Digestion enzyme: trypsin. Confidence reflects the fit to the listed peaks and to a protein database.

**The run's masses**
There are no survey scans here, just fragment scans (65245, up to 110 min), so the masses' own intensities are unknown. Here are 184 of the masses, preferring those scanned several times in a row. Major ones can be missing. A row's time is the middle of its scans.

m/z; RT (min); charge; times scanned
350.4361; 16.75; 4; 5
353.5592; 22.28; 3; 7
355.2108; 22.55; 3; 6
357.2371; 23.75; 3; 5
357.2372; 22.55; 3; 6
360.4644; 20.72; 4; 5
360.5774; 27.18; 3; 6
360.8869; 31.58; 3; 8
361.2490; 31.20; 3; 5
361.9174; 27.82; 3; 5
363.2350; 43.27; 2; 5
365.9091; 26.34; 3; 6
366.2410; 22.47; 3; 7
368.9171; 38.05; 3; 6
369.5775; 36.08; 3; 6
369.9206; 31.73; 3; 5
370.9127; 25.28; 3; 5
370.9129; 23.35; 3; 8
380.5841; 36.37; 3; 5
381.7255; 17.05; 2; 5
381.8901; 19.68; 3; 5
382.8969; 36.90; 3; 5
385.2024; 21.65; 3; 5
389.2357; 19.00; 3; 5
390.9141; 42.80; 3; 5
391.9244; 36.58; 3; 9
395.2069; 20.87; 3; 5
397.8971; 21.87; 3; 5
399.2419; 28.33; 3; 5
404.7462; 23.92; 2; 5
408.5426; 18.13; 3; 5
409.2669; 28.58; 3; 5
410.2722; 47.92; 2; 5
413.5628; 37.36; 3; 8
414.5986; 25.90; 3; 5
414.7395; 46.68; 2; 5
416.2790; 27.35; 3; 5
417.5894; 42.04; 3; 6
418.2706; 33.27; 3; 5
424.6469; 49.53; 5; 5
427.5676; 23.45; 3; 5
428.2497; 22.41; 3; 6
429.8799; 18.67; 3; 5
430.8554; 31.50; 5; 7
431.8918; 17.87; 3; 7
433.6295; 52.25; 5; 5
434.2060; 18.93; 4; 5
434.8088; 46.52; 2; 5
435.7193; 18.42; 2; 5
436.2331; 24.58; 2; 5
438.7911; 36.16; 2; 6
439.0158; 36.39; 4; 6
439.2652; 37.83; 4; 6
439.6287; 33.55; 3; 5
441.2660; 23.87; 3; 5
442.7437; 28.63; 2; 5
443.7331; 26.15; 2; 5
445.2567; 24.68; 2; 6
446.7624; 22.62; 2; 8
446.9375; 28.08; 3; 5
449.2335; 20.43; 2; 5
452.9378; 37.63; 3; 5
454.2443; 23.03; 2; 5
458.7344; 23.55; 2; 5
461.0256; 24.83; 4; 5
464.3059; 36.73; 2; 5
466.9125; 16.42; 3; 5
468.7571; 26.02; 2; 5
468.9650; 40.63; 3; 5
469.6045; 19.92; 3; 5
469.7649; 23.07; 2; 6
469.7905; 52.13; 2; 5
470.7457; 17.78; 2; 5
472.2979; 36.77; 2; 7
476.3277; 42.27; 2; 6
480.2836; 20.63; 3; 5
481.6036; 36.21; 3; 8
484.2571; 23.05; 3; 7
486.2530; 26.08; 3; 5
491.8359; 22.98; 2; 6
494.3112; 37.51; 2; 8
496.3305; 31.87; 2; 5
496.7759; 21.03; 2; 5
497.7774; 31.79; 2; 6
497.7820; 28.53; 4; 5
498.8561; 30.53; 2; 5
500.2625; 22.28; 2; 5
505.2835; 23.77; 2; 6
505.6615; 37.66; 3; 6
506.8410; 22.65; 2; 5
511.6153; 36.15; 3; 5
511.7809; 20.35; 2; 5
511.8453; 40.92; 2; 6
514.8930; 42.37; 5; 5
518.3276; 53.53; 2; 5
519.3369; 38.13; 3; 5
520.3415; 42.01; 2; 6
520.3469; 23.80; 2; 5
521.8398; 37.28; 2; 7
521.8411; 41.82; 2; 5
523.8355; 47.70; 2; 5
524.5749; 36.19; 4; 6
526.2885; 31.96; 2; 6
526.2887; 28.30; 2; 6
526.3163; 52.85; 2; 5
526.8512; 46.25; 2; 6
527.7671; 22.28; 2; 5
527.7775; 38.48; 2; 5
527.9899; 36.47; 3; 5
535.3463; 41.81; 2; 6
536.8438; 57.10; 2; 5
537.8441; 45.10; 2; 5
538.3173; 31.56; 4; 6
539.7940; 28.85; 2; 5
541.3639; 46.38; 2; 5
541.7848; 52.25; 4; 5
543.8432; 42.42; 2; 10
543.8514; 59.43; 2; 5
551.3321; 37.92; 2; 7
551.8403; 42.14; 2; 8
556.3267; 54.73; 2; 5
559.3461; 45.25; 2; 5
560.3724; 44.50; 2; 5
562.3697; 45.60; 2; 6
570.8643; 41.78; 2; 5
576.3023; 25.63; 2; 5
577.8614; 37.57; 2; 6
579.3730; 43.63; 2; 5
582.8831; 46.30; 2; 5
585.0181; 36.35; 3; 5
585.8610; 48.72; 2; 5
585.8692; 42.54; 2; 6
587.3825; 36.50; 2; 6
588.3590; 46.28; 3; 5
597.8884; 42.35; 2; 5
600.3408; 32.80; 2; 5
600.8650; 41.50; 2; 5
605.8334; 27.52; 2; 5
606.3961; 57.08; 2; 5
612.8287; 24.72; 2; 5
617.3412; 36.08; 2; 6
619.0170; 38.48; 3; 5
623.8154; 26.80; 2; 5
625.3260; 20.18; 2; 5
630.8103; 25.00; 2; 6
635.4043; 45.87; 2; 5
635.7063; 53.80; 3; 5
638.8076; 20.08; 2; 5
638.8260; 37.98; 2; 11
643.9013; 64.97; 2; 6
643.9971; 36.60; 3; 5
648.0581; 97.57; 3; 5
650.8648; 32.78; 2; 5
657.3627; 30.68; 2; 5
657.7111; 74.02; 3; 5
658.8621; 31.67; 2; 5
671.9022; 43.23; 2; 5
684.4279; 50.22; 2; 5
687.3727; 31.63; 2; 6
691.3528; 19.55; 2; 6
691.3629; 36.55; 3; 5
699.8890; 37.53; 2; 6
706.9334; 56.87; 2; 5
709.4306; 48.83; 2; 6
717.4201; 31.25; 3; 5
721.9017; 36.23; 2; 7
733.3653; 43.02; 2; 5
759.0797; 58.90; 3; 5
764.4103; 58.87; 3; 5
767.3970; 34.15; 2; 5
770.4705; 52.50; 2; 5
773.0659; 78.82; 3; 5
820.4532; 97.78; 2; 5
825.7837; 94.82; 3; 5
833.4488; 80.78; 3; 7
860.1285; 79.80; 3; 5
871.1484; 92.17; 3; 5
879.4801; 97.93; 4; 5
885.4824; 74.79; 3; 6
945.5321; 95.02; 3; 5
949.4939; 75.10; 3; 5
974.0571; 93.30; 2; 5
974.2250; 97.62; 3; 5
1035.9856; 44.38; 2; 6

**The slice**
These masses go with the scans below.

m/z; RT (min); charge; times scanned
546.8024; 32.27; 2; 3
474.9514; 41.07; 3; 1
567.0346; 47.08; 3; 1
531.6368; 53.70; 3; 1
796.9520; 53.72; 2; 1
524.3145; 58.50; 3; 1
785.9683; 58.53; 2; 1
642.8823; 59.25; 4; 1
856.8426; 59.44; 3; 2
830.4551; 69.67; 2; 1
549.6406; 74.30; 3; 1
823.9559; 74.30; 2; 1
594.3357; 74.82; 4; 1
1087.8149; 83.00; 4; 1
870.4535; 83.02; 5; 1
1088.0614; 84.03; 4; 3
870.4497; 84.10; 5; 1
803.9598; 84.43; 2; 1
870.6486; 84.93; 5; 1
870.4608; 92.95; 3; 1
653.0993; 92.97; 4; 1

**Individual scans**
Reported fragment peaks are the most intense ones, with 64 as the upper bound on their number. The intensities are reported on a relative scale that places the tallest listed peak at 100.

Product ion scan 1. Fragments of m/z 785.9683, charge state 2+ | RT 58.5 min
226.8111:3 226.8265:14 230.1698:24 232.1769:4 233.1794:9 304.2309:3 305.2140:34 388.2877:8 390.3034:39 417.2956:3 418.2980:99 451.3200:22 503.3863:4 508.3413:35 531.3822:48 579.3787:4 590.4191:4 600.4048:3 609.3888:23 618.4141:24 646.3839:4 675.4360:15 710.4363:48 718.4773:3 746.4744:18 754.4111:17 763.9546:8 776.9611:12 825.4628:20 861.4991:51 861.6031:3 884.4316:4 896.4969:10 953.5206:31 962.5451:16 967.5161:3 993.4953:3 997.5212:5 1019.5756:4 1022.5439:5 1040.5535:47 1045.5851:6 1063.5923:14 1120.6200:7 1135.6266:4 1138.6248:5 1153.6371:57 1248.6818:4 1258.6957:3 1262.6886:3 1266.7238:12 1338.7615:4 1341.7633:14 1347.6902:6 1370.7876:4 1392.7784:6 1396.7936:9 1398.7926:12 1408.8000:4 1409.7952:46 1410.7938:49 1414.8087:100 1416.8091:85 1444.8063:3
Rank 1: [TMTpro]-ILSGADTTGK[TMTpro]
Certainty: near certain, 99%
Peak identities: 451.3200 (y1) | 508.3413 (y2) | 609.3888 (y3) | 710.4363 (y4) | 825.4628 (y5) | 896.4969 (y6) | 953.5206 (y7) | 1040.5535 (y8) | 1153.6371 (y9) | 418.2980 (b1) | 531.3822 (b2) | 618.4141 (b3) | 675.4360 (b4) | 746.4744 (b5) | 861.4991 (b6) | 962.5451 (b7) | 1063.5923 (b8) | 1120.6200 (b9) | 1022.5439 (y8-H2O) | 1135.6266 (y9-H2O) | 600.4048 (b3-H2O) | 1045.5851 (b8-H2O) | 390.3034 (a1) | 503.3863 (a2) | 590.4191 (a3) | 718.4773 (a5) | 776.9611 (prec-H2O^2) | 305.2140 (tag ion)

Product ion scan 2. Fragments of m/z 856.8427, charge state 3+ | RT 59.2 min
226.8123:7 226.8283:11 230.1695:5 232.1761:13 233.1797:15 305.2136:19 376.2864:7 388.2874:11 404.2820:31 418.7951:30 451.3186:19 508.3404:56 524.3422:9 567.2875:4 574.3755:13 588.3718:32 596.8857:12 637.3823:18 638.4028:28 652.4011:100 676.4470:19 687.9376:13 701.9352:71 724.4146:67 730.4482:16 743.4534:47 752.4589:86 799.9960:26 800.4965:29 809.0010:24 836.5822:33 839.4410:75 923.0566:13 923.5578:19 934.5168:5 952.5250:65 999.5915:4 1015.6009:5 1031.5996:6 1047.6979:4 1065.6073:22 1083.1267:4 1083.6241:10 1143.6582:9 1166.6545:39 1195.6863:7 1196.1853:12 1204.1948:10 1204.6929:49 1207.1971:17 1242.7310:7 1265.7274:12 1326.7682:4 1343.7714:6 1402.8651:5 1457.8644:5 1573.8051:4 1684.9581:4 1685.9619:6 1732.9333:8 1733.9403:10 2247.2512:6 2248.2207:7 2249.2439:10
Rank 1: [TMTpro]-VK[TMTpro]PNQQVTIIDSEGK[TMTpro]
Certainty: near certain, 99%
Peak identities: 451.3186 (y1) | 508.3404 (y2) | 637.3823 (y3) | 724.4146 (y4) | 839.4410 (y5) | 952.5250 (y6) | 1065.6073 (y7) | 1166.6545 (y8) | 1265.7274 (y9) | 1732.9333 (y13) | 1083.1267 (y14^2) | 404.2820 (b1) | 836.5822 (b2) | 418.7951 (b2^2) | 524.3422 (b4^2) | 588.3718 (b5^2) | 652.4011 (b6^2) | 1402.8651 (b7) | 701.9352 (b7^2) | 752.4589 (b8^2) | 809.0010 (b9^2) | 923.0566 (b11^2) | 934.5168 (y6-H2O) | 743.4534 (b8-H2O^2) | 799.9960 (b9-H2O^2) | 376.2864 (a1) | 567.2875 (internal PNQQV) | 305.2136 (tag ion) | 800.4965 (b9-H2O^2 isotope) | 923.5578 (b11^2 isotope) | 1083.6241 (y14^2 isotope) | 1733.9403 (y13 isotope)

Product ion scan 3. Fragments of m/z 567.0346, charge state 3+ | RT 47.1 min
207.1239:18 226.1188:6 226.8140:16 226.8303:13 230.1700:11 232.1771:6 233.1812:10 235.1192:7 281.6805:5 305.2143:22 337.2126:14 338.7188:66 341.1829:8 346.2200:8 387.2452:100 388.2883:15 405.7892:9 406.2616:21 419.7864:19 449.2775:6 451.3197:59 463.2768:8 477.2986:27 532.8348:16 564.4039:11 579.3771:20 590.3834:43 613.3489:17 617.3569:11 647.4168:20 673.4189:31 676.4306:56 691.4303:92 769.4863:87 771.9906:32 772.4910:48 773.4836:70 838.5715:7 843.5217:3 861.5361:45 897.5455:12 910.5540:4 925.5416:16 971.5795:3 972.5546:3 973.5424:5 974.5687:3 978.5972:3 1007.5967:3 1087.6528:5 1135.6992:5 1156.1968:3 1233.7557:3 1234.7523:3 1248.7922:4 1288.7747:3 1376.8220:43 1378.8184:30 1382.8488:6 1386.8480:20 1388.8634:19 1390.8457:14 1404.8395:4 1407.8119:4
Rank 1: [TMTpro]-TK[TMTpro]PEAIK[TMTpro]
Certainty: very likely, 95%
Peak identities: 451.3197 (y1) | 564.4039 (y2) | 861.5361 (y5) | 647.4168 (y6^2) | 406.2616 (b1) | 838.5715 (b2) | 419.7864 (b2^2) | 532.8348 (b4^2) | 1135.6992 (b5) | 1248.7922 (b6) | 843.5217 (y5-H2O) | 305.2143 (tag ion)
Apparently also in the isolation window: [TMTpro]-TALTPHPPQK[TMTpro], 3+, precursor 566.68. Ions: 477.2986 (b2) | 579.3771 (y2) | 590.3834 (b3) | 676.4306 (y3) | 691.4303 (b4) | 773.4836 (y4) | 925.5416 (b6) | 1007.5967 (y6)

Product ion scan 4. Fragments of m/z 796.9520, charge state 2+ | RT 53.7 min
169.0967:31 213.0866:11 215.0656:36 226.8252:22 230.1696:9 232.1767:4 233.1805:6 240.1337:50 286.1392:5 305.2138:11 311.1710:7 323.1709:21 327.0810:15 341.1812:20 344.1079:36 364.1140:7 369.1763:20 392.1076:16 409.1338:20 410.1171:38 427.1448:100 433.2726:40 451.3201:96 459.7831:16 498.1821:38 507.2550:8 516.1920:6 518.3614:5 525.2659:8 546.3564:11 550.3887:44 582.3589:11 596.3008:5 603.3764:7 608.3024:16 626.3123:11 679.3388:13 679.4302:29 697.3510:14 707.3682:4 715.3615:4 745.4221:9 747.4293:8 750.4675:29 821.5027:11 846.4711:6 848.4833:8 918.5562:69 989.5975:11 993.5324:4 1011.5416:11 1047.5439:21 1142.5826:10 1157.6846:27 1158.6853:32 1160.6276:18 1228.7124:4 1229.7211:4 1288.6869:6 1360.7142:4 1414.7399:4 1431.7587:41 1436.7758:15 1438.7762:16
Rank 1: [TMTpro]-QIGGSTYMK[TMTpro]
Certainty: near certain, 99%
Peak identities: 451.3201 (y1) | 582.3589 (y2) | 745.4221 (y3) | 846.4711 (y4) | 1047.5439 (y7) | 1160.6276 (y8) | 433.2726 (b1) | 546.3564 (b2) | 603.3764 (b3) | 747.4293 (b5) | 848.4833 (b6) | 1011.5416 (b7) | 1142.5826 (b8) | 993.5324 (b7-H2O) | 518.3614 (a2) | 305.2138 (tag ion)

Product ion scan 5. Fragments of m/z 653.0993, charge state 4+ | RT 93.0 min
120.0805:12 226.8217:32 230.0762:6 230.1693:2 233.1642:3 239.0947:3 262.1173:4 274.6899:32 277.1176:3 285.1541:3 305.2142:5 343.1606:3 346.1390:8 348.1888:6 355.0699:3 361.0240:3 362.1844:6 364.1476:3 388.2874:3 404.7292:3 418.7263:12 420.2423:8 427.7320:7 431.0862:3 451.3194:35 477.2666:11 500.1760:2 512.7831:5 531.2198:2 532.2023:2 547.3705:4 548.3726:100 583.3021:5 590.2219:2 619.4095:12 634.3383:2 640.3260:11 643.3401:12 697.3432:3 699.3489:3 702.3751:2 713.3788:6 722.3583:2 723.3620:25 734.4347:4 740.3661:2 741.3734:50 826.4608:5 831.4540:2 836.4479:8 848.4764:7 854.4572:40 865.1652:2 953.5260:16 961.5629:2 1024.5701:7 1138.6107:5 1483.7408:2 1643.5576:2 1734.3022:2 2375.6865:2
Rank 1: [TMTpro]-DYGTIVANFESFINDAPK[TMTpro]
Certainty: near certain, 99%
Peak identities: 451.3194 (y1) | 548.3726 (y2) | 274.6899 (y2^2) | 619.4095 (y3) | 734.4347 (y4) | 848.4764 (y5) | 961.5629 (y6) | 420.2423 (b1) | 583.3021 (b2) | 640.3260 (b3) | 741.3734 (b4) | 854.4572 (b5) | 953.5260 (b6) | 1024.5701 (b7) | 1138.6107 (b8) | 831.4540 (y5-NH3) | 723.3620 (b4-H2O) | 836.4479 (b5-H2O) | 1483.7408 (b11-H2O) | 713.3788 (a4) | 826.4608 (a5) | 230.0762 (internal ND) | 262.1173 (internal NF) | 277.1176 (internal FE) | 285.1541 (internal VAN) | 343.1606 (internal IND) | 346.1390 (internal FES-H2O) | 348.1888 (internal SFI) | 364.1476 (internal FES) | 120.0805 (immonium F) | 305.2142 (tag ion)

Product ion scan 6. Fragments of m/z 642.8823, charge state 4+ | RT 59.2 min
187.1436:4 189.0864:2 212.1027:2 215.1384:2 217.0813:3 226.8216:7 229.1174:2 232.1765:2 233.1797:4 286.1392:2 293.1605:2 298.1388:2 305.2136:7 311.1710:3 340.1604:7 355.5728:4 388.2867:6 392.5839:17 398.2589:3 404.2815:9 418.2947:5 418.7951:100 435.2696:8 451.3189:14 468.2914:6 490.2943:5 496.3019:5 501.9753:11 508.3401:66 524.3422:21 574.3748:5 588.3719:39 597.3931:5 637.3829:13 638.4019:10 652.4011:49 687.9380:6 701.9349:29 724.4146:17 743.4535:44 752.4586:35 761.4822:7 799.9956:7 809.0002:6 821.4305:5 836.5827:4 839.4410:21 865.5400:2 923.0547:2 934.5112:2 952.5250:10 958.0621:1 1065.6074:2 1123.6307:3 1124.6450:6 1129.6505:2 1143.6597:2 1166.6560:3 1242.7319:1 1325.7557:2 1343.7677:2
Same neutral mass as scan 2, in a different charge state and at about the same time. The peaks in common include scan 2's y1, y2, y3, y4, y5, y6, y7 and y8.
Rank 1: [TMTpro]-VK[TMTpro]PNQQVTIIDSEGK[TMTpro]
Certainty: near certain, 99%
Peak identities: 451.3189 (y1) | 508.3401 (y2) | 637.3829 (y3) | 724.4146 (y4) | 839.4410 (y5) | 952.5250 (y6) | 1065.6074 (y7) | 1166.6560 (y8) | 404.2815 (b1) | 836.5827 (b2) | 418.7951 (b2^2) | 524.3422 (b4^2) | 588.3719 (b5^2) | 652.4011 (b6^2) | 701.9349 (b7^2) | 752.4586 (b8^2) | 809.0002 (b9^2) | 865.5400 (b10^2) | 923.0547 (b11^2) | 821.4305 (y5-H2O) | 934.5112 (y6-H2O) | 743.4535 (b8-H2O^2) | 799.9956 (b9-H2O^2) | 958.0621 (b12-NH3^2) | 187.1436 (internal TI-CO) | 189.0864 (internal SE-CO) | 212.1027 (internal PN) | 215.1384 (internal TI) | 217.0813 (internal SE) | 229.1174 (internal ID) | 340.1604 (internal PNQ) | 305.2136 (tag ion)

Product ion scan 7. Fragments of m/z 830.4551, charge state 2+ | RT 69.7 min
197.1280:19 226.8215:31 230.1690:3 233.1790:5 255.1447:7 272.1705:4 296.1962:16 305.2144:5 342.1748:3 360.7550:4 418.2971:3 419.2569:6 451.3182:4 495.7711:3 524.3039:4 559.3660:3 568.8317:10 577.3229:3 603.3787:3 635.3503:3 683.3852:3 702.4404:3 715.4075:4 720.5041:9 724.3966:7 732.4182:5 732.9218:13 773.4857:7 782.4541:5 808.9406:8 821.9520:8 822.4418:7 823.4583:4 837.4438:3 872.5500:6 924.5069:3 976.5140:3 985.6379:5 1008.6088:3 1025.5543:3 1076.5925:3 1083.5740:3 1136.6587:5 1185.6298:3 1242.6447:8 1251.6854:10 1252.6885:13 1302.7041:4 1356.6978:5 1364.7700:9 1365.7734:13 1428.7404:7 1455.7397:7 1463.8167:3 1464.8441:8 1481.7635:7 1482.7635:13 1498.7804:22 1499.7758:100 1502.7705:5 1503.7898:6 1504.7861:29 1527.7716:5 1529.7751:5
Rank 1: [TMTpro]-NGTFVTTYLSPR
Certainty: very likely, 90%
Peak identities: 272.1705 (y2) | 635.3503 (y5) | 837.4438 (y7) | 1083.5740 (y9) | 419.2569 (b1) | 577.3229 (b3) | 724.3966 (b4) | 823.4583 (b5) | 924.5069 (b6) | 1025.5543 (b7) | 255.1447 (y2-NH3) | 342.1748 (y3-NH3) | 305.2144 (tag ion)
Apparently also in the isolation window: [TMTpro]-LAGGVAVIHVGAPSEVEM[Oxidation]K[TMTpro], 3+, precursor 830.14. Ions: 451.3182 (y1) | 603.3787 (b4) | 702.4404 (b5) | 773.4857 (b6) | 872.5500 (b7) | 985.6379 (b8)

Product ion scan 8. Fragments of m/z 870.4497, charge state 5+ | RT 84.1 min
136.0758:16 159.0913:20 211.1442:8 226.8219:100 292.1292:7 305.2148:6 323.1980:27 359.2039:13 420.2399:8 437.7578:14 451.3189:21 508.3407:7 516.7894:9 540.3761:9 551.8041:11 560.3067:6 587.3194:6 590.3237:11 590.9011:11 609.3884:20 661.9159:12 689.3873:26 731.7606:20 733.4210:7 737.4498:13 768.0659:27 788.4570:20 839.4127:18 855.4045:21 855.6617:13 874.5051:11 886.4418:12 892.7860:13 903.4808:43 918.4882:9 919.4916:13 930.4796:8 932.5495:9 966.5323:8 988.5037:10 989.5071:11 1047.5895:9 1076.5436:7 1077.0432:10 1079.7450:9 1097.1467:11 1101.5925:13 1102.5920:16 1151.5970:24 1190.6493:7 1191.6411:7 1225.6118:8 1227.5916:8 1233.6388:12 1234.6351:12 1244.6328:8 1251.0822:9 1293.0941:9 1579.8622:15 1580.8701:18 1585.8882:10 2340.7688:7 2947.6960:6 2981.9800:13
Rank 1: [TMTpro]-NGNVVDYQTGPIIWGEPGTNGQHAFYQLIHQGTK[TMTpro]
Certainty: very likely, 90%
Peak identities: 451.3189 (y1) | 609.3884 (y3) | 737.4498 (y4) | 874.5051 (y5) | 437.7578 (y5^2) | 966.5323 (y14^2) | 1102.5920 (y17^2) | 590.3237 (b3) | 689.3873 (b4) | 788.4570 (b5) | 903.4808 (b6) | 886.4418 (b6-NH3) | 136.0758 (immonium Y) | 159.0913 (immonium W) | 305.2148 (tag ion)

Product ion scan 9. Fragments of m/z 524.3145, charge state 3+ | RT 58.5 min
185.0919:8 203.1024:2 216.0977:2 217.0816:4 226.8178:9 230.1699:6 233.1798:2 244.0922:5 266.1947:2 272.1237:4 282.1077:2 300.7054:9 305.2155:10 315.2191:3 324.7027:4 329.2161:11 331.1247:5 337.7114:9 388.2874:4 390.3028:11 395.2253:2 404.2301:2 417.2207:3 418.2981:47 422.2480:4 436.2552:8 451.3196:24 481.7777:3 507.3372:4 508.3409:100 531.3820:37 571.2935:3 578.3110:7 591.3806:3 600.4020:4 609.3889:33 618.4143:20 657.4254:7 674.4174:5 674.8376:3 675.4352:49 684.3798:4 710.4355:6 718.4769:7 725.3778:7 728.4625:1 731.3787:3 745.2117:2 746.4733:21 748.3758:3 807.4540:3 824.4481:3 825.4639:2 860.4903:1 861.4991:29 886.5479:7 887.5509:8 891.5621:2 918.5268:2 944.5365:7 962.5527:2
Same neutral mass as scan 1, at another charge and at about the same time. Recurring here: scan 1's b5, b6, b7, y1, y2, y3, y4 and y5.
Rank 1: [TMTpro]-ILSGADTTGK[TMTpro]
Certainty: near certain, 99%
Peak identities: 451.3196 (y1) | 508.3409 (y2) | 609.3889 (y3) | 710.4355 (y4) | 825.4639 (y5) | 418.2981 (b1) | 531.3820 (b2) | 618.4143 (b3) | 675.4352 (b4) | 746.4733 (b5) | 861.4991 (b6) | 962.5527 (b7) | 591.3806 (y3-H2O) | 807.4540 (y5-H2O) | 404.2301 (y5-H2O^2) | 600.4020 (b3-H2O) | 657.4254 (b4-H2O) | 728.4625 (b5-H2O) | 944.5365 (b7-H2O) | 390.3028 (a1) | 718.4769 (a5) | 185.0919 (internal TT-H2O) | 203.1024 (internal TT) | 216.0977 (internal SGA) | 217.0816 (internal DT) | 244.0922 (internal GAD) | 331.1247 (internal SGAD) | 305.2155 (tag ion)
Apparently also in the isolation window: [TMTpro]-ASDFVLAM[Oxidation]GQGR, 3+, precursor 524.61. Ions: 417.2207 (y4) | 578.3110 (b3) | 725.3778 (b4) | 748.3758 (y7) | 824.4481 (b5)

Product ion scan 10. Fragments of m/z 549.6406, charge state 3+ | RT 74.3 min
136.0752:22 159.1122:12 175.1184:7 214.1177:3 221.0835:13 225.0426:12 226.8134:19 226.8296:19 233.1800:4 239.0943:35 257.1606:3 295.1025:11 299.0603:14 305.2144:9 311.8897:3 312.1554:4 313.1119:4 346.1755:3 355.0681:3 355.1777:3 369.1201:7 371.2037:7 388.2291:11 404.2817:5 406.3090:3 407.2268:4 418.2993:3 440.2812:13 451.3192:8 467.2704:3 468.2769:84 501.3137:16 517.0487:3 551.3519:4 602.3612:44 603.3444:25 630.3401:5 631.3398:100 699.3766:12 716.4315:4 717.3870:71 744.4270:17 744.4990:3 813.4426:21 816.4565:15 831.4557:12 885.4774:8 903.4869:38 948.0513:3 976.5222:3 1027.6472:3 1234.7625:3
Rank 1: [TMTpro]-YYISVDTLNVR
Certainty: near certain, 99%
Peak identities: 175.1184 (y1) | 388.2291 (y3) | 501.3137 (y4) | 602.3612 (y5) | 717.3870 (y6) | 816.4565 (y7) | 903.4869 (y8) | 468.2769 (b1) | 631.3398 (b2) | 744.4270 (b3) | 831.4557 (b4) | 257.1606 (y2-NH3) | 371.2037 (y3-NH3) | 699.3766 (y6-H2O) | 885.4774 (y8-H2O) | 813.4426 (b4-H2O) | 440.2812 (a1) | 603.3444 (a2) | 716.4315 (a3) | 214.1177 (internal NV) | 136.0752 (immonium Y) | 305.2144 (tag ion)

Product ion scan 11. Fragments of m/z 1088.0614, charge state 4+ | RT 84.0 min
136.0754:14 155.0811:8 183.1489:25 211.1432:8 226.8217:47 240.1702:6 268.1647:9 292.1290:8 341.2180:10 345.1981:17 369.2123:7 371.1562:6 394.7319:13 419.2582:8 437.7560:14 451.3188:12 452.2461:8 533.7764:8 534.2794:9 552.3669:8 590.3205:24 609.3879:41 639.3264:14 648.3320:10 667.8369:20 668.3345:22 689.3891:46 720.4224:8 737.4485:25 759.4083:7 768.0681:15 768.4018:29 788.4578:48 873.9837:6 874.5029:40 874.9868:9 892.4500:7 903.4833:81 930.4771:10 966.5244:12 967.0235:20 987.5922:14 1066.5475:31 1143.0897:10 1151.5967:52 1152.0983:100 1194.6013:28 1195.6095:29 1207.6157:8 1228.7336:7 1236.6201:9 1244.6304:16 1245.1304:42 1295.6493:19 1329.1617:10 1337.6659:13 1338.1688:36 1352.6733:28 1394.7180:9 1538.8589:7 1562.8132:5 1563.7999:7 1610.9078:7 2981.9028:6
Against scan 8, this peptide measures about 1.00 Da heavier. Recurring here: scan 8's b5, b6, y1, y3, y4, y5, y5^2 and y14^2.
Rank 1: [TMTpro]-NGNVVDYQTGPIIWGEPGTN[Deamidated]GQHAFYQLIHQGTK[TMTpro]
Certainty: very likely, 95%
Peak identities: 451.3188 (y1) | 552.3669 (y2) | 609.3879 (y3) | 737.4485 (y4) | 874.5029 (y5) | 437.7560 (y5^2) | 987.5922 (y6) | 1228.7336 (y8) | 1538.8589 (y10) | 873.9837 (y12^2) | 966.5244 (y14^2) | 1151.5967 (y18^2) | 768.0681 (y18^3) | 1244.6304 (y20^2) | 1337.6659 (y21^2) | 419.2582 (b1) | 590.3205 (b3) | 689.3891 (b4) | 788.4578 (b5) | 903.4833 (b6) | 1066.5475 (b7) | 1194.6013 (b8) | 1295.6493 (b9) | 1352.6733 (b10) | 1562.8132 (b12) | 720.4224 (y4-NH3) | 1143.0897 (y18-NH3^2) | 1207.6157 (y19-NH3^2) | 1329.1617 (y21-NH3^2) | 155.0811 (internal GP) | 183.1489 (internal PI-CO) | 211.1432 (internal PI) | 268.1647 (internal GPI) | 292.1290 (internal YQ) | 369.2123 (internal TGPI) | 371.1562 (internal PGTN[Deamidated]) | 136.0754 (immonium Y) | 768.4018 (y18^3 isotope) | 967.0235 (y14^2 isotope) | 1152.0983 (y18^2 isotope) | 1195.6095 (b8 isotope) | 1245.1304 (y20^2 isotope) | 1338.1688 (y21^2 isotope)

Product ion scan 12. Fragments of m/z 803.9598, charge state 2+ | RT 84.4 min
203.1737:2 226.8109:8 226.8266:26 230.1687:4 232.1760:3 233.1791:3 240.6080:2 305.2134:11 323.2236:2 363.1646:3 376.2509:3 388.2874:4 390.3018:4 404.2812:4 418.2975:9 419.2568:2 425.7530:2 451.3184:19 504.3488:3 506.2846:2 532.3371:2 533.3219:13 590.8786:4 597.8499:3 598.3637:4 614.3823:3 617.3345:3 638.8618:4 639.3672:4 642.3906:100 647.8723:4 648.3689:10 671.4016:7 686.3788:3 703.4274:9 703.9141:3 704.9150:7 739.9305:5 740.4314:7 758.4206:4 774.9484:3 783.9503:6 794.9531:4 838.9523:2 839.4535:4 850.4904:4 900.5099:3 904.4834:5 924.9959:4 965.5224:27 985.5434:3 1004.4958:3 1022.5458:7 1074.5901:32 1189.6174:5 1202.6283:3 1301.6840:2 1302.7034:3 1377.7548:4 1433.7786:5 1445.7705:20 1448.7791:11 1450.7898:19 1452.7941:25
Rank 1: [TMTpro]-LDGLFDGPTVIR
Certainty: near certain, 99%
Peak identities: 642.3906 (y6) | 904.4834 (y8) | 1074.5901 (y10) | 1189.6174 (y11) | 418.2975 (b1) | 533.3219 (b2) | 703.4274 (b4) | 850.4904 (b5) | 965.5224 (b6) | 1022.5458 (b7) | 1202.6283 (b9-H2O) | 390.3018 (a1) | 794.9531 (prec-H2O^2) | 305.2134 (tag ion)

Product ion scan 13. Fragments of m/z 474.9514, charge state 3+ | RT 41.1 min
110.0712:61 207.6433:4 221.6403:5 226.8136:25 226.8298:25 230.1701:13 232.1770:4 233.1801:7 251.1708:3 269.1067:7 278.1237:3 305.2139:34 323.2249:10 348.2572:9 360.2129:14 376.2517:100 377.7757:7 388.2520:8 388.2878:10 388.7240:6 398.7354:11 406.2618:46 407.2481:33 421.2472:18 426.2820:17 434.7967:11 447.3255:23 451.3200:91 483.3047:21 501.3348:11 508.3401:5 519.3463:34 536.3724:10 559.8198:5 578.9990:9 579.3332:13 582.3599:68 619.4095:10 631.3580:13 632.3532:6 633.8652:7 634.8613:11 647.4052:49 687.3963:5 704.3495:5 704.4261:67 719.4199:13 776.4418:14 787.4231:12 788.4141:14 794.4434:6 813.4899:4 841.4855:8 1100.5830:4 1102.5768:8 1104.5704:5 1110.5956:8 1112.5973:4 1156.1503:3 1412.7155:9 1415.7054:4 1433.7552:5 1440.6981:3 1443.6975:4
Rank 1: [TMTpro]-TLQGHMK[TMTpro]
Certainty: near certain, 99%
Peak identities: 451.3200 (y1) | 582.3599 (y2) | 719.4199 (y3) | 360.2129 (y3^2) | 776.4418 (y4) | 388.7240 (y4^2) | 406.2618 (b1) | 519.3463 (b2) | 647.4052 (b3) | 704.4261 (b4) | 841.4855 (b5) | 421.2472 (b5^2) | 501.3348 (b2-H2O) | 687.3963 (b4-NH3) | 619.4095 (a3) | 813.4899 (a5) | 269.1067 (internal HM) | 110.0712 (immonium H) | 305.2139 (tag ion)

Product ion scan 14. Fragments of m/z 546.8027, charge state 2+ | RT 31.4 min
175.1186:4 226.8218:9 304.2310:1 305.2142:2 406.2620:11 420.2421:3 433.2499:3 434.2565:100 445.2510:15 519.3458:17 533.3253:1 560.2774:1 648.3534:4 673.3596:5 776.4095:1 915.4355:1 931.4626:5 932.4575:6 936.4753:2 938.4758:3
Rank 1: [TMTpro]-DLN[Deamidated]QAAR
Certainty: near certain, 99%
Peak identities: 175.1186 (y1) | 445.2510 (y4) | 560.2774 (y5) | 673.3596 (y6) | 420.2421 (b1) | 533.3253 (b2) | 648.3534 (b3) | 776.4095 (b4) | 305.2142 (tag ion)

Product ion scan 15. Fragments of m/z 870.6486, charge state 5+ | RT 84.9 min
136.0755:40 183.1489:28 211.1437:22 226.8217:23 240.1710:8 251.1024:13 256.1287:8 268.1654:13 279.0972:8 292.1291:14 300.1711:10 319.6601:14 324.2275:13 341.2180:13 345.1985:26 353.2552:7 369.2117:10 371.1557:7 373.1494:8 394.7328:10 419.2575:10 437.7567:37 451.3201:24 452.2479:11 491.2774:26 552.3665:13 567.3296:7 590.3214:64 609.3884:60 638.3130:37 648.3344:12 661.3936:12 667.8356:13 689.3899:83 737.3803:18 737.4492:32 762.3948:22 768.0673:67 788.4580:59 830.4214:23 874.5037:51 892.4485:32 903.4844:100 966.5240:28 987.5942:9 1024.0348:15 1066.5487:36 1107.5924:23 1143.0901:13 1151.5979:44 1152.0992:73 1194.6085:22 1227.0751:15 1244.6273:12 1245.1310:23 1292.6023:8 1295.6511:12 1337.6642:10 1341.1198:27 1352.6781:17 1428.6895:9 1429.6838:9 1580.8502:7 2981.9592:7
Same neutral mass as scan 11, in a different charge state. Recurring here: that scan's y5, y5^2, y6, y14^2, y18^2, y18^3, y20^2 and y21^2.
Rank 1: [TMTpro]-NGNVVDYQTGPIIWGEPGTN[Deamidated]GQHAFYQLIHQGTK[TMTpro]
Certainty: very likely, 95%
Peak identities: 451.3201 (y1) | 552.3665 (y2) | 609.3884 (y3) | 737.4492 (y4) | 874.5037 (y5) | 437.7567 (y5^2) | 987.5942 (y6) | 966.5240 (y14^2) | 1024.0348 (y15^2) | 1151.5979 (y18^2) | 768.0673 (y18^3) | 1244.6273 (y20^2) | 1337.6642 (y21^2) | 419.2575 (b1) | 590.3214 (b3) | 689.3899 (b4) | 788.4580 (b5) | 903.4844 (b6) | 1066.5487 (b7) | 1194.6085 (b8) | 1295.6511 (b9) | 1352.6781 (b10) | 1143.0901 (y18-NH3^2) | 661.3936 (a4) | 183.1489 (internal PI-CO) | 211.1437 (internal PI) | 251.1024 (internal DY-CO) | 256.1287 (internal TGP) | 268.1654 (internal GPI) | 279.0972 (internal DY) | 292.1291 (internal YQ) | 300.1711 (internal IW) | 324.2275 (internal PII) | 369.2117 (internal TGPI) | 371.1557 (internal PGTN[Deamidated]) | 373.1494 (internal WGE) | 567.3296 (internal PIIWG) | 136.0755 (immonium Y) | 1152.0992 (y18^2 isotope) | 1245.1310 (y20^2 isotope)

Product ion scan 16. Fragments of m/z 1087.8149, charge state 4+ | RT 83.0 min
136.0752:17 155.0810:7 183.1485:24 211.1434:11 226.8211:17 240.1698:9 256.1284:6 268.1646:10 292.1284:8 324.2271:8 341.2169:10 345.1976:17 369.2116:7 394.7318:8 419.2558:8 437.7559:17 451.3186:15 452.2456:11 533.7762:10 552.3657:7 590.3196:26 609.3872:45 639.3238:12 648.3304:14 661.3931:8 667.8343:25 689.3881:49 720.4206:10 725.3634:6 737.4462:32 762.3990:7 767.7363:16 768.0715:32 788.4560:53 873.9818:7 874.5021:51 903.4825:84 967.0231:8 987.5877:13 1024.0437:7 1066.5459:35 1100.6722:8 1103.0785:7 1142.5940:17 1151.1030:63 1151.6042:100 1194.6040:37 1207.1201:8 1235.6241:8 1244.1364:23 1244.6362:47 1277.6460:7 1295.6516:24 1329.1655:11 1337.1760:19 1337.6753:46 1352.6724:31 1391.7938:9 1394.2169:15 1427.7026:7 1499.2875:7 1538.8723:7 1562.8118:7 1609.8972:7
The same neutral mass as scan 8, at another charge. The peaks in common include that scan's b4, b5, b6, y1, y3, y4, y5 and y5^2.
Rank 1: [TMTpro]-NGNVVDYQTGPIIWGEPGTNGQHAFYQLIHQGTK[TMTpro]
Certainty: near certain, 99%
Peak identities: 451.3186 (y1) | 552.3657 (y2) | 609.3872 (y3) | 737.4462 (y4) | 874.5021 (y5) | 437.7559 (y5^2) | 987.5877 (y6) | 1100.6722 (y7) | 1391.7938 (y9) | 1538.8723 (y10) | 1609.8972 (y11) | 873.9818 (y12^2) | 1151.1030 (y18^2) | 767.7363 (y18^3) | 1244.1364 (y20^2) | 1337.1760 (y21^2) | 419.2558 (b1) | 590.3196 (b3) | 689.3881 (b4) | 788.4560 (b5) | 903.4825 (b6) | 1066.5459 (b7) | 1194.6040 (b8) | 1295.6516 (b9) | 1352.6724 (b10) | 1562.8118 (b12) | 720.4206 (y4-NH3) | 1142.5940 (y18-NH3^2) | 1207.1201 (y19-NH3^2) | 1235.6241 (y20-NH3^2) | 1277.6460 (b9-H2O) | 661.3931 (a4) | 155.0810 (internal GP) | 183.1485 (internal PI-CO) | 211.1434 (internal PI) | 256.1284 (internal TGP) | 268.1646 (internal GPI) | 292.1284 (internal YQ) | 324.2271 (internal PII) | 369.2116 (internal TGPI) | 136.0752 (immonium Y) | 768.0715 (y18^3 isotope) | 1151.6042 (y18^2 isotope) | 1244.6362 (y20^2 isotope) | 1337.6753 (y21^2 isotope)

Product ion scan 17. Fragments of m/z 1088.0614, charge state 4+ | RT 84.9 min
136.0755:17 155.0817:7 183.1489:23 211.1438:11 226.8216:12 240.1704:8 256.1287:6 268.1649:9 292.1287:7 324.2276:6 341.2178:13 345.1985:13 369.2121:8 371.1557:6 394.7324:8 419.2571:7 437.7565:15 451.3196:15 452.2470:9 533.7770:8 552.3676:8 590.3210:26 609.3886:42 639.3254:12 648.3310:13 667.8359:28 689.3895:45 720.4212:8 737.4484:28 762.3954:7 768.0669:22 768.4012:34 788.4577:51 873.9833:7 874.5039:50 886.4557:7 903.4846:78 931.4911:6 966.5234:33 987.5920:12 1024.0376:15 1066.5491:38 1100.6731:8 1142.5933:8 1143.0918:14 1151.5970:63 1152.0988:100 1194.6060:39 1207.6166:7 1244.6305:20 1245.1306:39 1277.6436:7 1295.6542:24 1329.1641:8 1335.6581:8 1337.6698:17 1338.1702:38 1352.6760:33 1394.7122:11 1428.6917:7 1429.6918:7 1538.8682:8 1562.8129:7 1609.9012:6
Same precursor as scan 11. Recurring here: scan 11's y6, y10, y12^2, y14^2, y18^2, y18^3, y20^2 and y21^2.
Rank 1: [TMTpro]-NGNVVDYQTGPIIWGEPGTN[Deamidated]GQHAFYQLIHQGTK[TMTpro]
Certainty: near certain, 98%
Peak identities: 451.3196 (y1) | 552.3676 (y2) | 609.3886 (y3) | 737.4484 (y4) | 874.5039 (y5) | 437.7565 (y5^2) | 987.5920 (y6) | 1100.6731 (y7) | 1538.8682 (y10) | 1609.9012 (y11) | 873.9833 (y12^2) | 966.5234 (y14^2) | 1024.0376 (y15^2) | 1151.5970 (y18^2) | 768.0669 (y18^3) | 1244.6305 (y20^2) | 1337.6698 (y21^2) | 419.2571 (b1) | 590.3210 (b3) | 689.3895 (b4) | 788.4577 (b5) | 903.4846 (b6) | 1066.5491 (b7) | 1194.6060 (b8) | 1295.6542 (b9) | 1352.6760 (b10) | 1562.8129 (b12) | 720.4212 (y4-NH3) | 1142.5933 (y18-H2O^2) | 1143.0918 (y18-NH3^2) | 1207.6166 (y19-NH3^2) | 1329.1641 (y21-NH3^2) | 886.4557 (b6-NH3) | 1277.6436 (b9-H2O) | 1335.6581 (b10-NH3) | 155.0817 (internal GP) | 183.1489 (internal PI-CO) | 211.1438 (internal PI) | 256.1287 (internal TGP) | 268.1649 (internal GPI) | 292.1287 (internal YQ) | 324.2276 (internal PII) | 369.2121 (internal TGPI) | 371.1557 (internal PGTN[Deamidated]) | 136.0755 (immonium Y) | 768.4012 (y18^3 isotope) | 1152.0988 (y18^2 isotope) | 1245.1306 (y20^2 isotope) | 1338.1702 (y21^2 isotope)

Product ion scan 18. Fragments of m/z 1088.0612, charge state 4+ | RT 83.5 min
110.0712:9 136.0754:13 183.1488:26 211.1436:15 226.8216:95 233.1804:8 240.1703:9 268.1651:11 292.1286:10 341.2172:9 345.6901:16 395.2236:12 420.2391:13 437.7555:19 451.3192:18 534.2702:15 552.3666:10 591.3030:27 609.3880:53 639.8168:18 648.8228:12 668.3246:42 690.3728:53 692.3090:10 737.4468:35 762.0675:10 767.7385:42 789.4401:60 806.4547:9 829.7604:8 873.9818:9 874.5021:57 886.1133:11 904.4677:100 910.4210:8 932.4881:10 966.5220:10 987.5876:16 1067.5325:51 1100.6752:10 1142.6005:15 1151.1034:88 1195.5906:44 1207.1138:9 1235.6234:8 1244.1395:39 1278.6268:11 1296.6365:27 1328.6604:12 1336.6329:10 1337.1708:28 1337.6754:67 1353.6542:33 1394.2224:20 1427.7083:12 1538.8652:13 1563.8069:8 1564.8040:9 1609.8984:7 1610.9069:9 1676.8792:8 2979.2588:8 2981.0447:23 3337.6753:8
Same precursor as scan 11. A modification may sit on another residue here, which would move the fragments between the two sites. The peaks in common include that scan's y3, y4, y5, y5^2, y6, y10, y12^2 and y14^2.
Rank 1: [TMTpro]-N[Deamidated]GNVVDYQTGPIIWGEPGTNGQHAFYQLIHQGTK[TMTpro]
Certainty: near certain, 98%
Peak identities: 451.3192 (y1) | 552.3666 (y2) | 609.3880 (y3) | 737.4468 (y4) | 874.5021 (y5) | 437.7555 (y5^2) | 987.5876 (y6) | 1100.6752 (y7) | 1538.8652 (y10) | 1609.8984 (y11) | 873.9818 (y12^2) | 966.5220 (y14^2) | 1151.1034 (y18^2) | 767.7385 (y18^3) | 1244.1395 (y20^2) | 829.7604 (y20^3) | 1337.1708 (y21^2) | 420.2391 (b1) | 591.3030 (b3) | 690.3728 (b4) | 789.4401 (b5) | 904.4677 (b6) | 1067.5325 (b7) | 1195.5906 (b8) | 1296.6365 (b9) | 1353.6542 (b10) | 1563.8069 (b12) | 1676.8792 (b13) | 1142.6005 (y18-NH3^2) | 1207.1138 (y19-NH3^2) | 1235.6234 (y20-NH3^2) | 1328.6604 (y21-NH3^2) | 1278.6268 (b9-H2O) | 1336.6329 (b10-NH3) | 183.1488 (internal PI-CO) | 211.1436 (internal PI) | 268.1651 (internal GPI) | 292.1286 (internal YQ) | 110.0712 (immonium H) | 136.0754 (immonium Y) | 1337.6754 (y21^2 isotope) | 1564.8040 (b12 isotope) | 1610.9069 (y11 isotope)

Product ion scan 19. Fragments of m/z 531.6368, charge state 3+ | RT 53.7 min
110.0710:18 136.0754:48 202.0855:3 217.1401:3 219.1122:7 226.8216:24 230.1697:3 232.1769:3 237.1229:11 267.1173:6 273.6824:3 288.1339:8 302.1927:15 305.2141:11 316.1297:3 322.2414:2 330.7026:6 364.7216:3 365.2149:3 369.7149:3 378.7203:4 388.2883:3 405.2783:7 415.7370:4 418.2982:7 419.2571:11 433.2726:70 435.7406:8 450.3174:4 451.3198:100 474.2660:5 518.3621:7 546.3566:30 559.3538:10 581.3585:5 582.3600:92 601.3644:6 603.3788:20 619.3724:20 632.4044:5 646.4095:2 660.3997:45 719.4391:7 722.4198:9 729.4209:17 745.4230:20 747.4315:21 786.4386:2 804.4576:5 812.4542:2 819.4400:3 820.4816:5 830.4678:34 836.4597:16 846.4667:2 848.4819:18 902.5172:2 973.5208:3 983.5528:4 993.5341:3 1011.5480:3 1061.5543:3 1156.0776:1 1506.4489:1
Same neutral mass as scan 4, at another charge and at about the same time. Shared peaks include that scan's b3, b5, b6, b7, y1, y2, y3 and y4.
Rank 1: [TMTpro]-QIGGSTYMK[TMTpro]
Certainty: near certain, 99%
Peak identities: 451.3198 (y1) | 582.3600 (y2) | 745.4230 (y3) | 846.4667 (y4) | 433.2726 (b1) | 546.3566 (b2) | 603.3788 (b3) | 660.3997 (b4) | 747.4315 (b5) | 848.4819 (b6) | 1011.5480 (b7) | 729.4209 (b5-H2O) | 830.4678 (b6-H2O) | 993.5341 (b7-H2O) | 405.2783 (a1) | 518.3621 (a2) | 632.4044 (a4) | 719.4391 (a5) | 820.4816 (a6) | 983.5528 (a7) | 136.0754 (immonium Y) | 305.2141 (tag ion)
Apparently also in the isolation window: [TMTpro]-NLSHNYSLLAR, 3+, precursor 531.30. Ions: 559.3538 (y5) | 619.3724 (b3) | 722.4198 (y6) | 836.4597 (y7) | 973.5208 (y8)

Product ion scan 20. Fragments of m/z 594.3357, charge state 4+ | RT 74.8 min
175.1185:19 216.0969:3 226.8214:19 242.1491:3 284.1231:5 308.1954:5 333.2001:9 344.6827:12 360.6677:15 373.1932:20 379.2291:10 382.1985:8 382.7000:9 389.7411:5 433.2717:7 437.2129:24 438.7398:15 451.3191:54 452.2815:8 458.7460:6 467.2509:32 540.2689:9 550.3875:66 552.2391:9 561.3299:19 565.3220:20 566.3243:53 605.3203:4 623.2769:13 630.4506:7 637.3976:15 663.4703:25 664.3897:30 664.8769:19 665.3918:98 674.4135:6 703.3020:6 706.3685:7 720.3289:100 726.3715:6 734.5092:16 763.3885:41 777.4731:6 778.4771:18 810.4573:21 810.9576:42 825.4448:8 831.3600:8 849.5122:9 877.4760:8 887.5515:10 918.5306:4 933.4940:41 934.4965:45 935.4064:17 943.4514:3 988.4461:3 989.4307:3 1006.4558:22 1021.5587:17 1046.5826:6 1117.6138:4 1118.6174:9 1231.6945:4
Rank 1: [TMTpro]-QQLTEAAPPLPVVSVPHMR
Certainty: very likely, 90%
Peak identities: 175.1185 (y1) | 540.2689 (y4) | 726.3715 (y6) | 825.4448 (y7) | 1021.5587 (y9) | 1231.6945 (y11) | 664.8769 (y12^2) | 433.2717 (b1) | 561.3299 (b2) | 674.4135 (b3) | 1046.5826 (b7) | 1117.6138 (y10-NH3)
Apparently also in the isolation window: [TMTpro]-FNVLASQPADFDR, 3+, precursor 595.31. Ions: 437.2129 (y3) | 552.2391 (y4) | 566.3243 (b2) | 623.2769 (y5) | 665.3918 (b3) | 720.3289 (y6) | 778.4771 (b4) | 849.5122 (b5) | 1006.4558 (y9)

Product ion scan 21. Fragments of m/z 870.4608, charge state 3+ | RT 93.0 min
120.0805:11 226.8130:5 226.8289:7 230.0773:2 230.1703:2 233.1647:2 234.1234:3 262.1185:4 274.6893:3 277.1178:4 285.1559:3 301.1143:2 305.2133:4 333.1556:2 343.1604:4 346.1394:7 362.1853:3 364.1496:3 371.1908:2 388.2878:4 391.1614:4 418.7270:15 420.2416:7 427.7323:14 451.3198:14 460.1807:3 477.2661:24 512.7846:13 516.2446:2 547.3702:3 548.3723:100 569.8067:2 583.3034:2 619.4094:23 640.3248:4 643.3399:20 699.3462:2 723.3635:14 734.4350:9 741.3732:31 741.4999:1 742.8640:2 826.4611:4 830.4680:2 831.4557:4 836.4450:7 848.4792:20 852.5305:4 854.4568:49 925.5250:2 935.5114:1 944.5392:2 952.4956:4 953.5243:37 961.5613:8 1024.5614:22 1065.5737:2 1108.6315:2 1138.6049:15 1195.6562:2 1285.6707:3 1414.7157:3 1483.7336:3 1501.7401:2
Same neutral mass as scan 5, at another charge and at about the same time. Shared peaks include scan 5's b8, y1, y2, y2^2, y3, y4, y5 and y6.
Rank 1: [TMTpro]-DYGTIVANFESFINDAPK[TMTpro]
Certainty: near certain, 99%
Peak identities: 451.3198 (y1) | 548.3723 (y2) | 274.6893 (y2^2) | 619.4094 (y3) | 734.4350 (y4) | 848.4792 (y5) | 961.5613 (y6) | 1108.6315 (y7) | 1195.6562 (y8) | 420.2416 (b1) | 583.3034 (b2) | 640.3248 (b3) | 741.3732 (b4) | 854.4568 (b5) | 953.5243 (b6) | 1024.5614 (b7) | 1138.6049 (b8) | 1285.6707 (b9) | 1414.7157 (b10) | 1501.7401 (b11) | 830.4680 (y5-H2O) | 831.4557 (y5-NH3) | 944.5392 (y6-NH3) | 723.3635 (b4-H2O) | 836.4450 (b5-H2O) | 935.5114 (b6-H2O) | 1483.7336 (b11-H2O) | 826.4611 (a5) | 925.5250 (a6) | 230.0773 (internal ND) | 234.1234 (internal NF-CO) | 262.1185 (internal NF) | 277.1178 (internal FE) | 285.1559 (internal VAN) | 301.1143 (internal NDA) | 333.1556 (internal ANF) | 343.1604 (internal IND) | 346.1394 (internal FES-H2O) | 364.1496 (internal FES) | 391.1614 (internal NFE) | 120.0805 (immonium F) | 305.2133 (tag ion)

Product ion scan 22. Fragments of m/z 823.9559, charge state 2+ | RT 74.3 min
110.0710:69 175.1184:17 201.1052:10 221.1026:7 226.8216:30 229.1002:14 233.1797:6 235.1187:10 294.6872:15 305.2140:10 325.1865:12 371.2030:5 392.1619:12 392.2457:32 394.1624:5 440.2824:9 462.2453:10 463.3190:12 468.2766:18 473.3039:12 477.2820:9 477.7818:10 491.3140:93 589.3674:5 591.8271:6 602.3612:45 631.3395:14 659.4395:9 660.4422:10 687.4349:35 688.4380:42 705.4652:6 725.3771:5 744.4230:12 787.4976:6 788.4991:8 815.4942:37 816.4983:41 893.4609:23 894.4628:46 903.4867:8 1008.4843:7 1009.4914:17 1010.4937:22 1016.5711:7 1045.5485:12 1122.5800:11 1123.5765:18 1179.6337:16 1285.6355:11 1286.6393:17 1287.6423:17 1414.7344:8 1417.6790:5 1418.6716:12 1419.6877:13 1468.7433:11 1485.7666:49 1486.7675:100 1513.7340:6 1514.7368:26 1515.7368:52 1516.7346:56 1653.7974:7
Same neutral mass as scan 10, in a different charge state and at about the same time. Shared peaks include that scan's b1, b2, b3, y1, y5 and y8.
Rank 1: [TMTpro]-YYISVDTLNVR
Certainty: very likely, 90%
Peak identities: 175.1184 (y1) | 602.3612 (y5) | 903.4867 (y8) | 1016.5711 (y9) | 1179.6337 (y10) | 468.2766 (b1) | 631.3395 (b2) | 744.4230 (b3) | 1045.5485 (b6) | 371.2030 (y3-NH3) | 440.2824 (a1) | 305.2140 (tag ion)

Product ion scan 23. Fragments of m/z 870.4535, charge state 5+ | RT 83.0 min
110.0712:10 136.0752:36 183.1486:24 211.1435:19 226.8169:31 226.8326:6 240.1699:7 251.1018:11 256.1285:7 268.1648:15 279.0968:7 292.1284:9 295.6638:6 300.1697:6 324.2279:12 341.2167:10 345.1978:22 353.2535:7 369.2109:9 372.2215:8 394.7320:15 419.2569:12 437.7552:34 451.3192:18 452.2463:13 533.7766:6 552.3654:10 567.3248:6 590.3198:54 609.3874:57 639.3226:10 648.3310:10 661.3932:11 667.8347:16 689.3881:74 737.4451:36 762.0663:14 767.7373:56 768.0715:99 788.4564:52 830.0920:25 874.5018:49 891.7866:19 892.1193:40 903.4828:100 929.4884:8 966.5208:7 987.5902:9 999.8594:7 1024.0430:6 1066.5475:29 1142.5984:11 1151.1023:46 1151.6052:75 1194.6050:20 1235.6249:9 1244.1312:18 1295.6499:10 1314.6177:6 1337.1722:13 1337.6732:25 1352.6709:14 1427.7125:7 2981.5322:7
Same neutral mass as scan 16, at another charge and at about the same time. Recurring here: scan 16's y4, y5, y5^2, y6, y18^2, y18^3, y20^2 and y21^2.
Rank 1: [TMTpro]-NGNVVDYQTGPIIWGEPGTNGQHAFYQLIHQGTK[TMTpro]
Certainty: near certain, 99%
Peak identities: 451.3192 (y1) | 552.3654 (y2) | 609.3874 (y3) | 737.4451 (y4) | 874.5018 (y5) | 437.7552 (y5^2) | 987.5902 (y6) | 966.5208 (y14^2) | 1151.1023 (y18^2) | 767.7373 (y18^3) | 1244.1312 (y20^2) | 1337.1722 (y21^2) | 891.7866 (y21^3) | 929.4884 (y22^3) | 419.2569 (b1) | 590.3198 (b3) | 689.3881 (b4) | 788.4564 (b5) | 903.4828 (b6) | 1066.5475 (b7) | 1194.6050 (b8) | 1295.6499 (b9) | 1352.6709 (b10) | 1142.5984 (y18-NH3^2) | 1235.6249 (y20-NH3^2) | 661.3932 (a4) | 183.1486 (internal PI-CO) | 211.1435 (internal PI) | 251.1018 (internal DY-CO) | 256.1285 (internal TGP) | 268.1648 (internal GPI) | 279.0968 (internal DY) | 292.1284 (internal YQ) | 300.1697 (internal IW) | 324.2279 (internal PII) | 369.2109 (internal TGPI) | 567.3248 (internal PIIWG) | 110.0712 (immonium H) | 136.0752 (immonium Y) | 768.0715 (y18^3 isotope) | 892.1193 (y21^3 isotope) | 1151.6052 (y18^2 isotope) | 1337.6732 (y21^2 isotope)

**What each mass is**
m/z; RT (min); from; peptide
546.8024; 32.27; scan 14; [TMTpro]-DLN[Deamidated]QAAR
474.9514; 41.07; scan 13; [TMTpro]-TLQGHMK[TMTpro]
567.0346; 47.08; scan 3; [TMTpro]-TK[TMTpro]PEAIK[TMTpro]
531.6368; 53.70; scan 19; [TMTpro]-QIGGSTYMK[TMTpro]
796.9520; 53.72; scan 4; [TMTpro]-QIGGSTYMK[TMTpro]
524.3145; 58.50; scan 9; [TMTpro]-ILSGADTTGK[TMTpro]
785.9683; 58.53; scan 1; [TMTpro]-ILSGADTTGK[TMTpro]
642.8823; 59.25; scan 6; [TMTpro]-VK[TMTpro]PNQQVTIIDSEGK[TMTpro]
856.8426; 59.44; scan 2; [TMTpro]-VK[TMTpro]PNQQVTIIDSEGK[TMTpro]
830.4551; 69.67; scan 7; [TMTpro]-NGTFVTTYLSPR
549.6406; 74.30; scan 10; [TMTpro]-YYISVDTLNVR
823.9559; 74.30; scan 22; [TMTpro]-YYISVDTLNVR
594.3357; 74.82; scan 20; [TMTpro]-QQLTEAAPPLPVVSVPHMR
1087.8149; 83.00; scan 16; [TMTpro]-NGNVVDYQTGPIIWGEPGTNGQHAFYQLIHQGTK[TMTpro]
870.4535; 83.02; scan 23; [TMTpro]-NGNVVDYQTGPIIWGEPGTNGQHAFYQLIHQGTK[TMTpro]
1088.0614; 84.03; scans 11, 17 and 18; [TMTpro]-N[Deamidated]GNVVDYQTGPIIWGEPGTNGQHAFYQLIHQGTK[TMTpro]
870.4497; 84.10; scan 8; [TMTpro]-NGNVVDYQTGPIIWGEPGTNGQHAFYQLIHQGTK[TMTpro]
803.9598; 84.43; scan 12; [TMTpro]-LDGLFDGPTVIR
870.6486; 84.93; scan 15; [TMTpro]-NGNVVDYQTGPIIWGEPGTN[Deamidated]GQHAFYQLIHQGTK[TMTpro]
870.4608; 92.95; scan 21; [TMTpro]-DYGTIVANFESFINDAPK[TMTpro]
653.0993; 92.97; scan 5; [TMTpro]-DYGTIVANFESFINDAPK[TMTpro]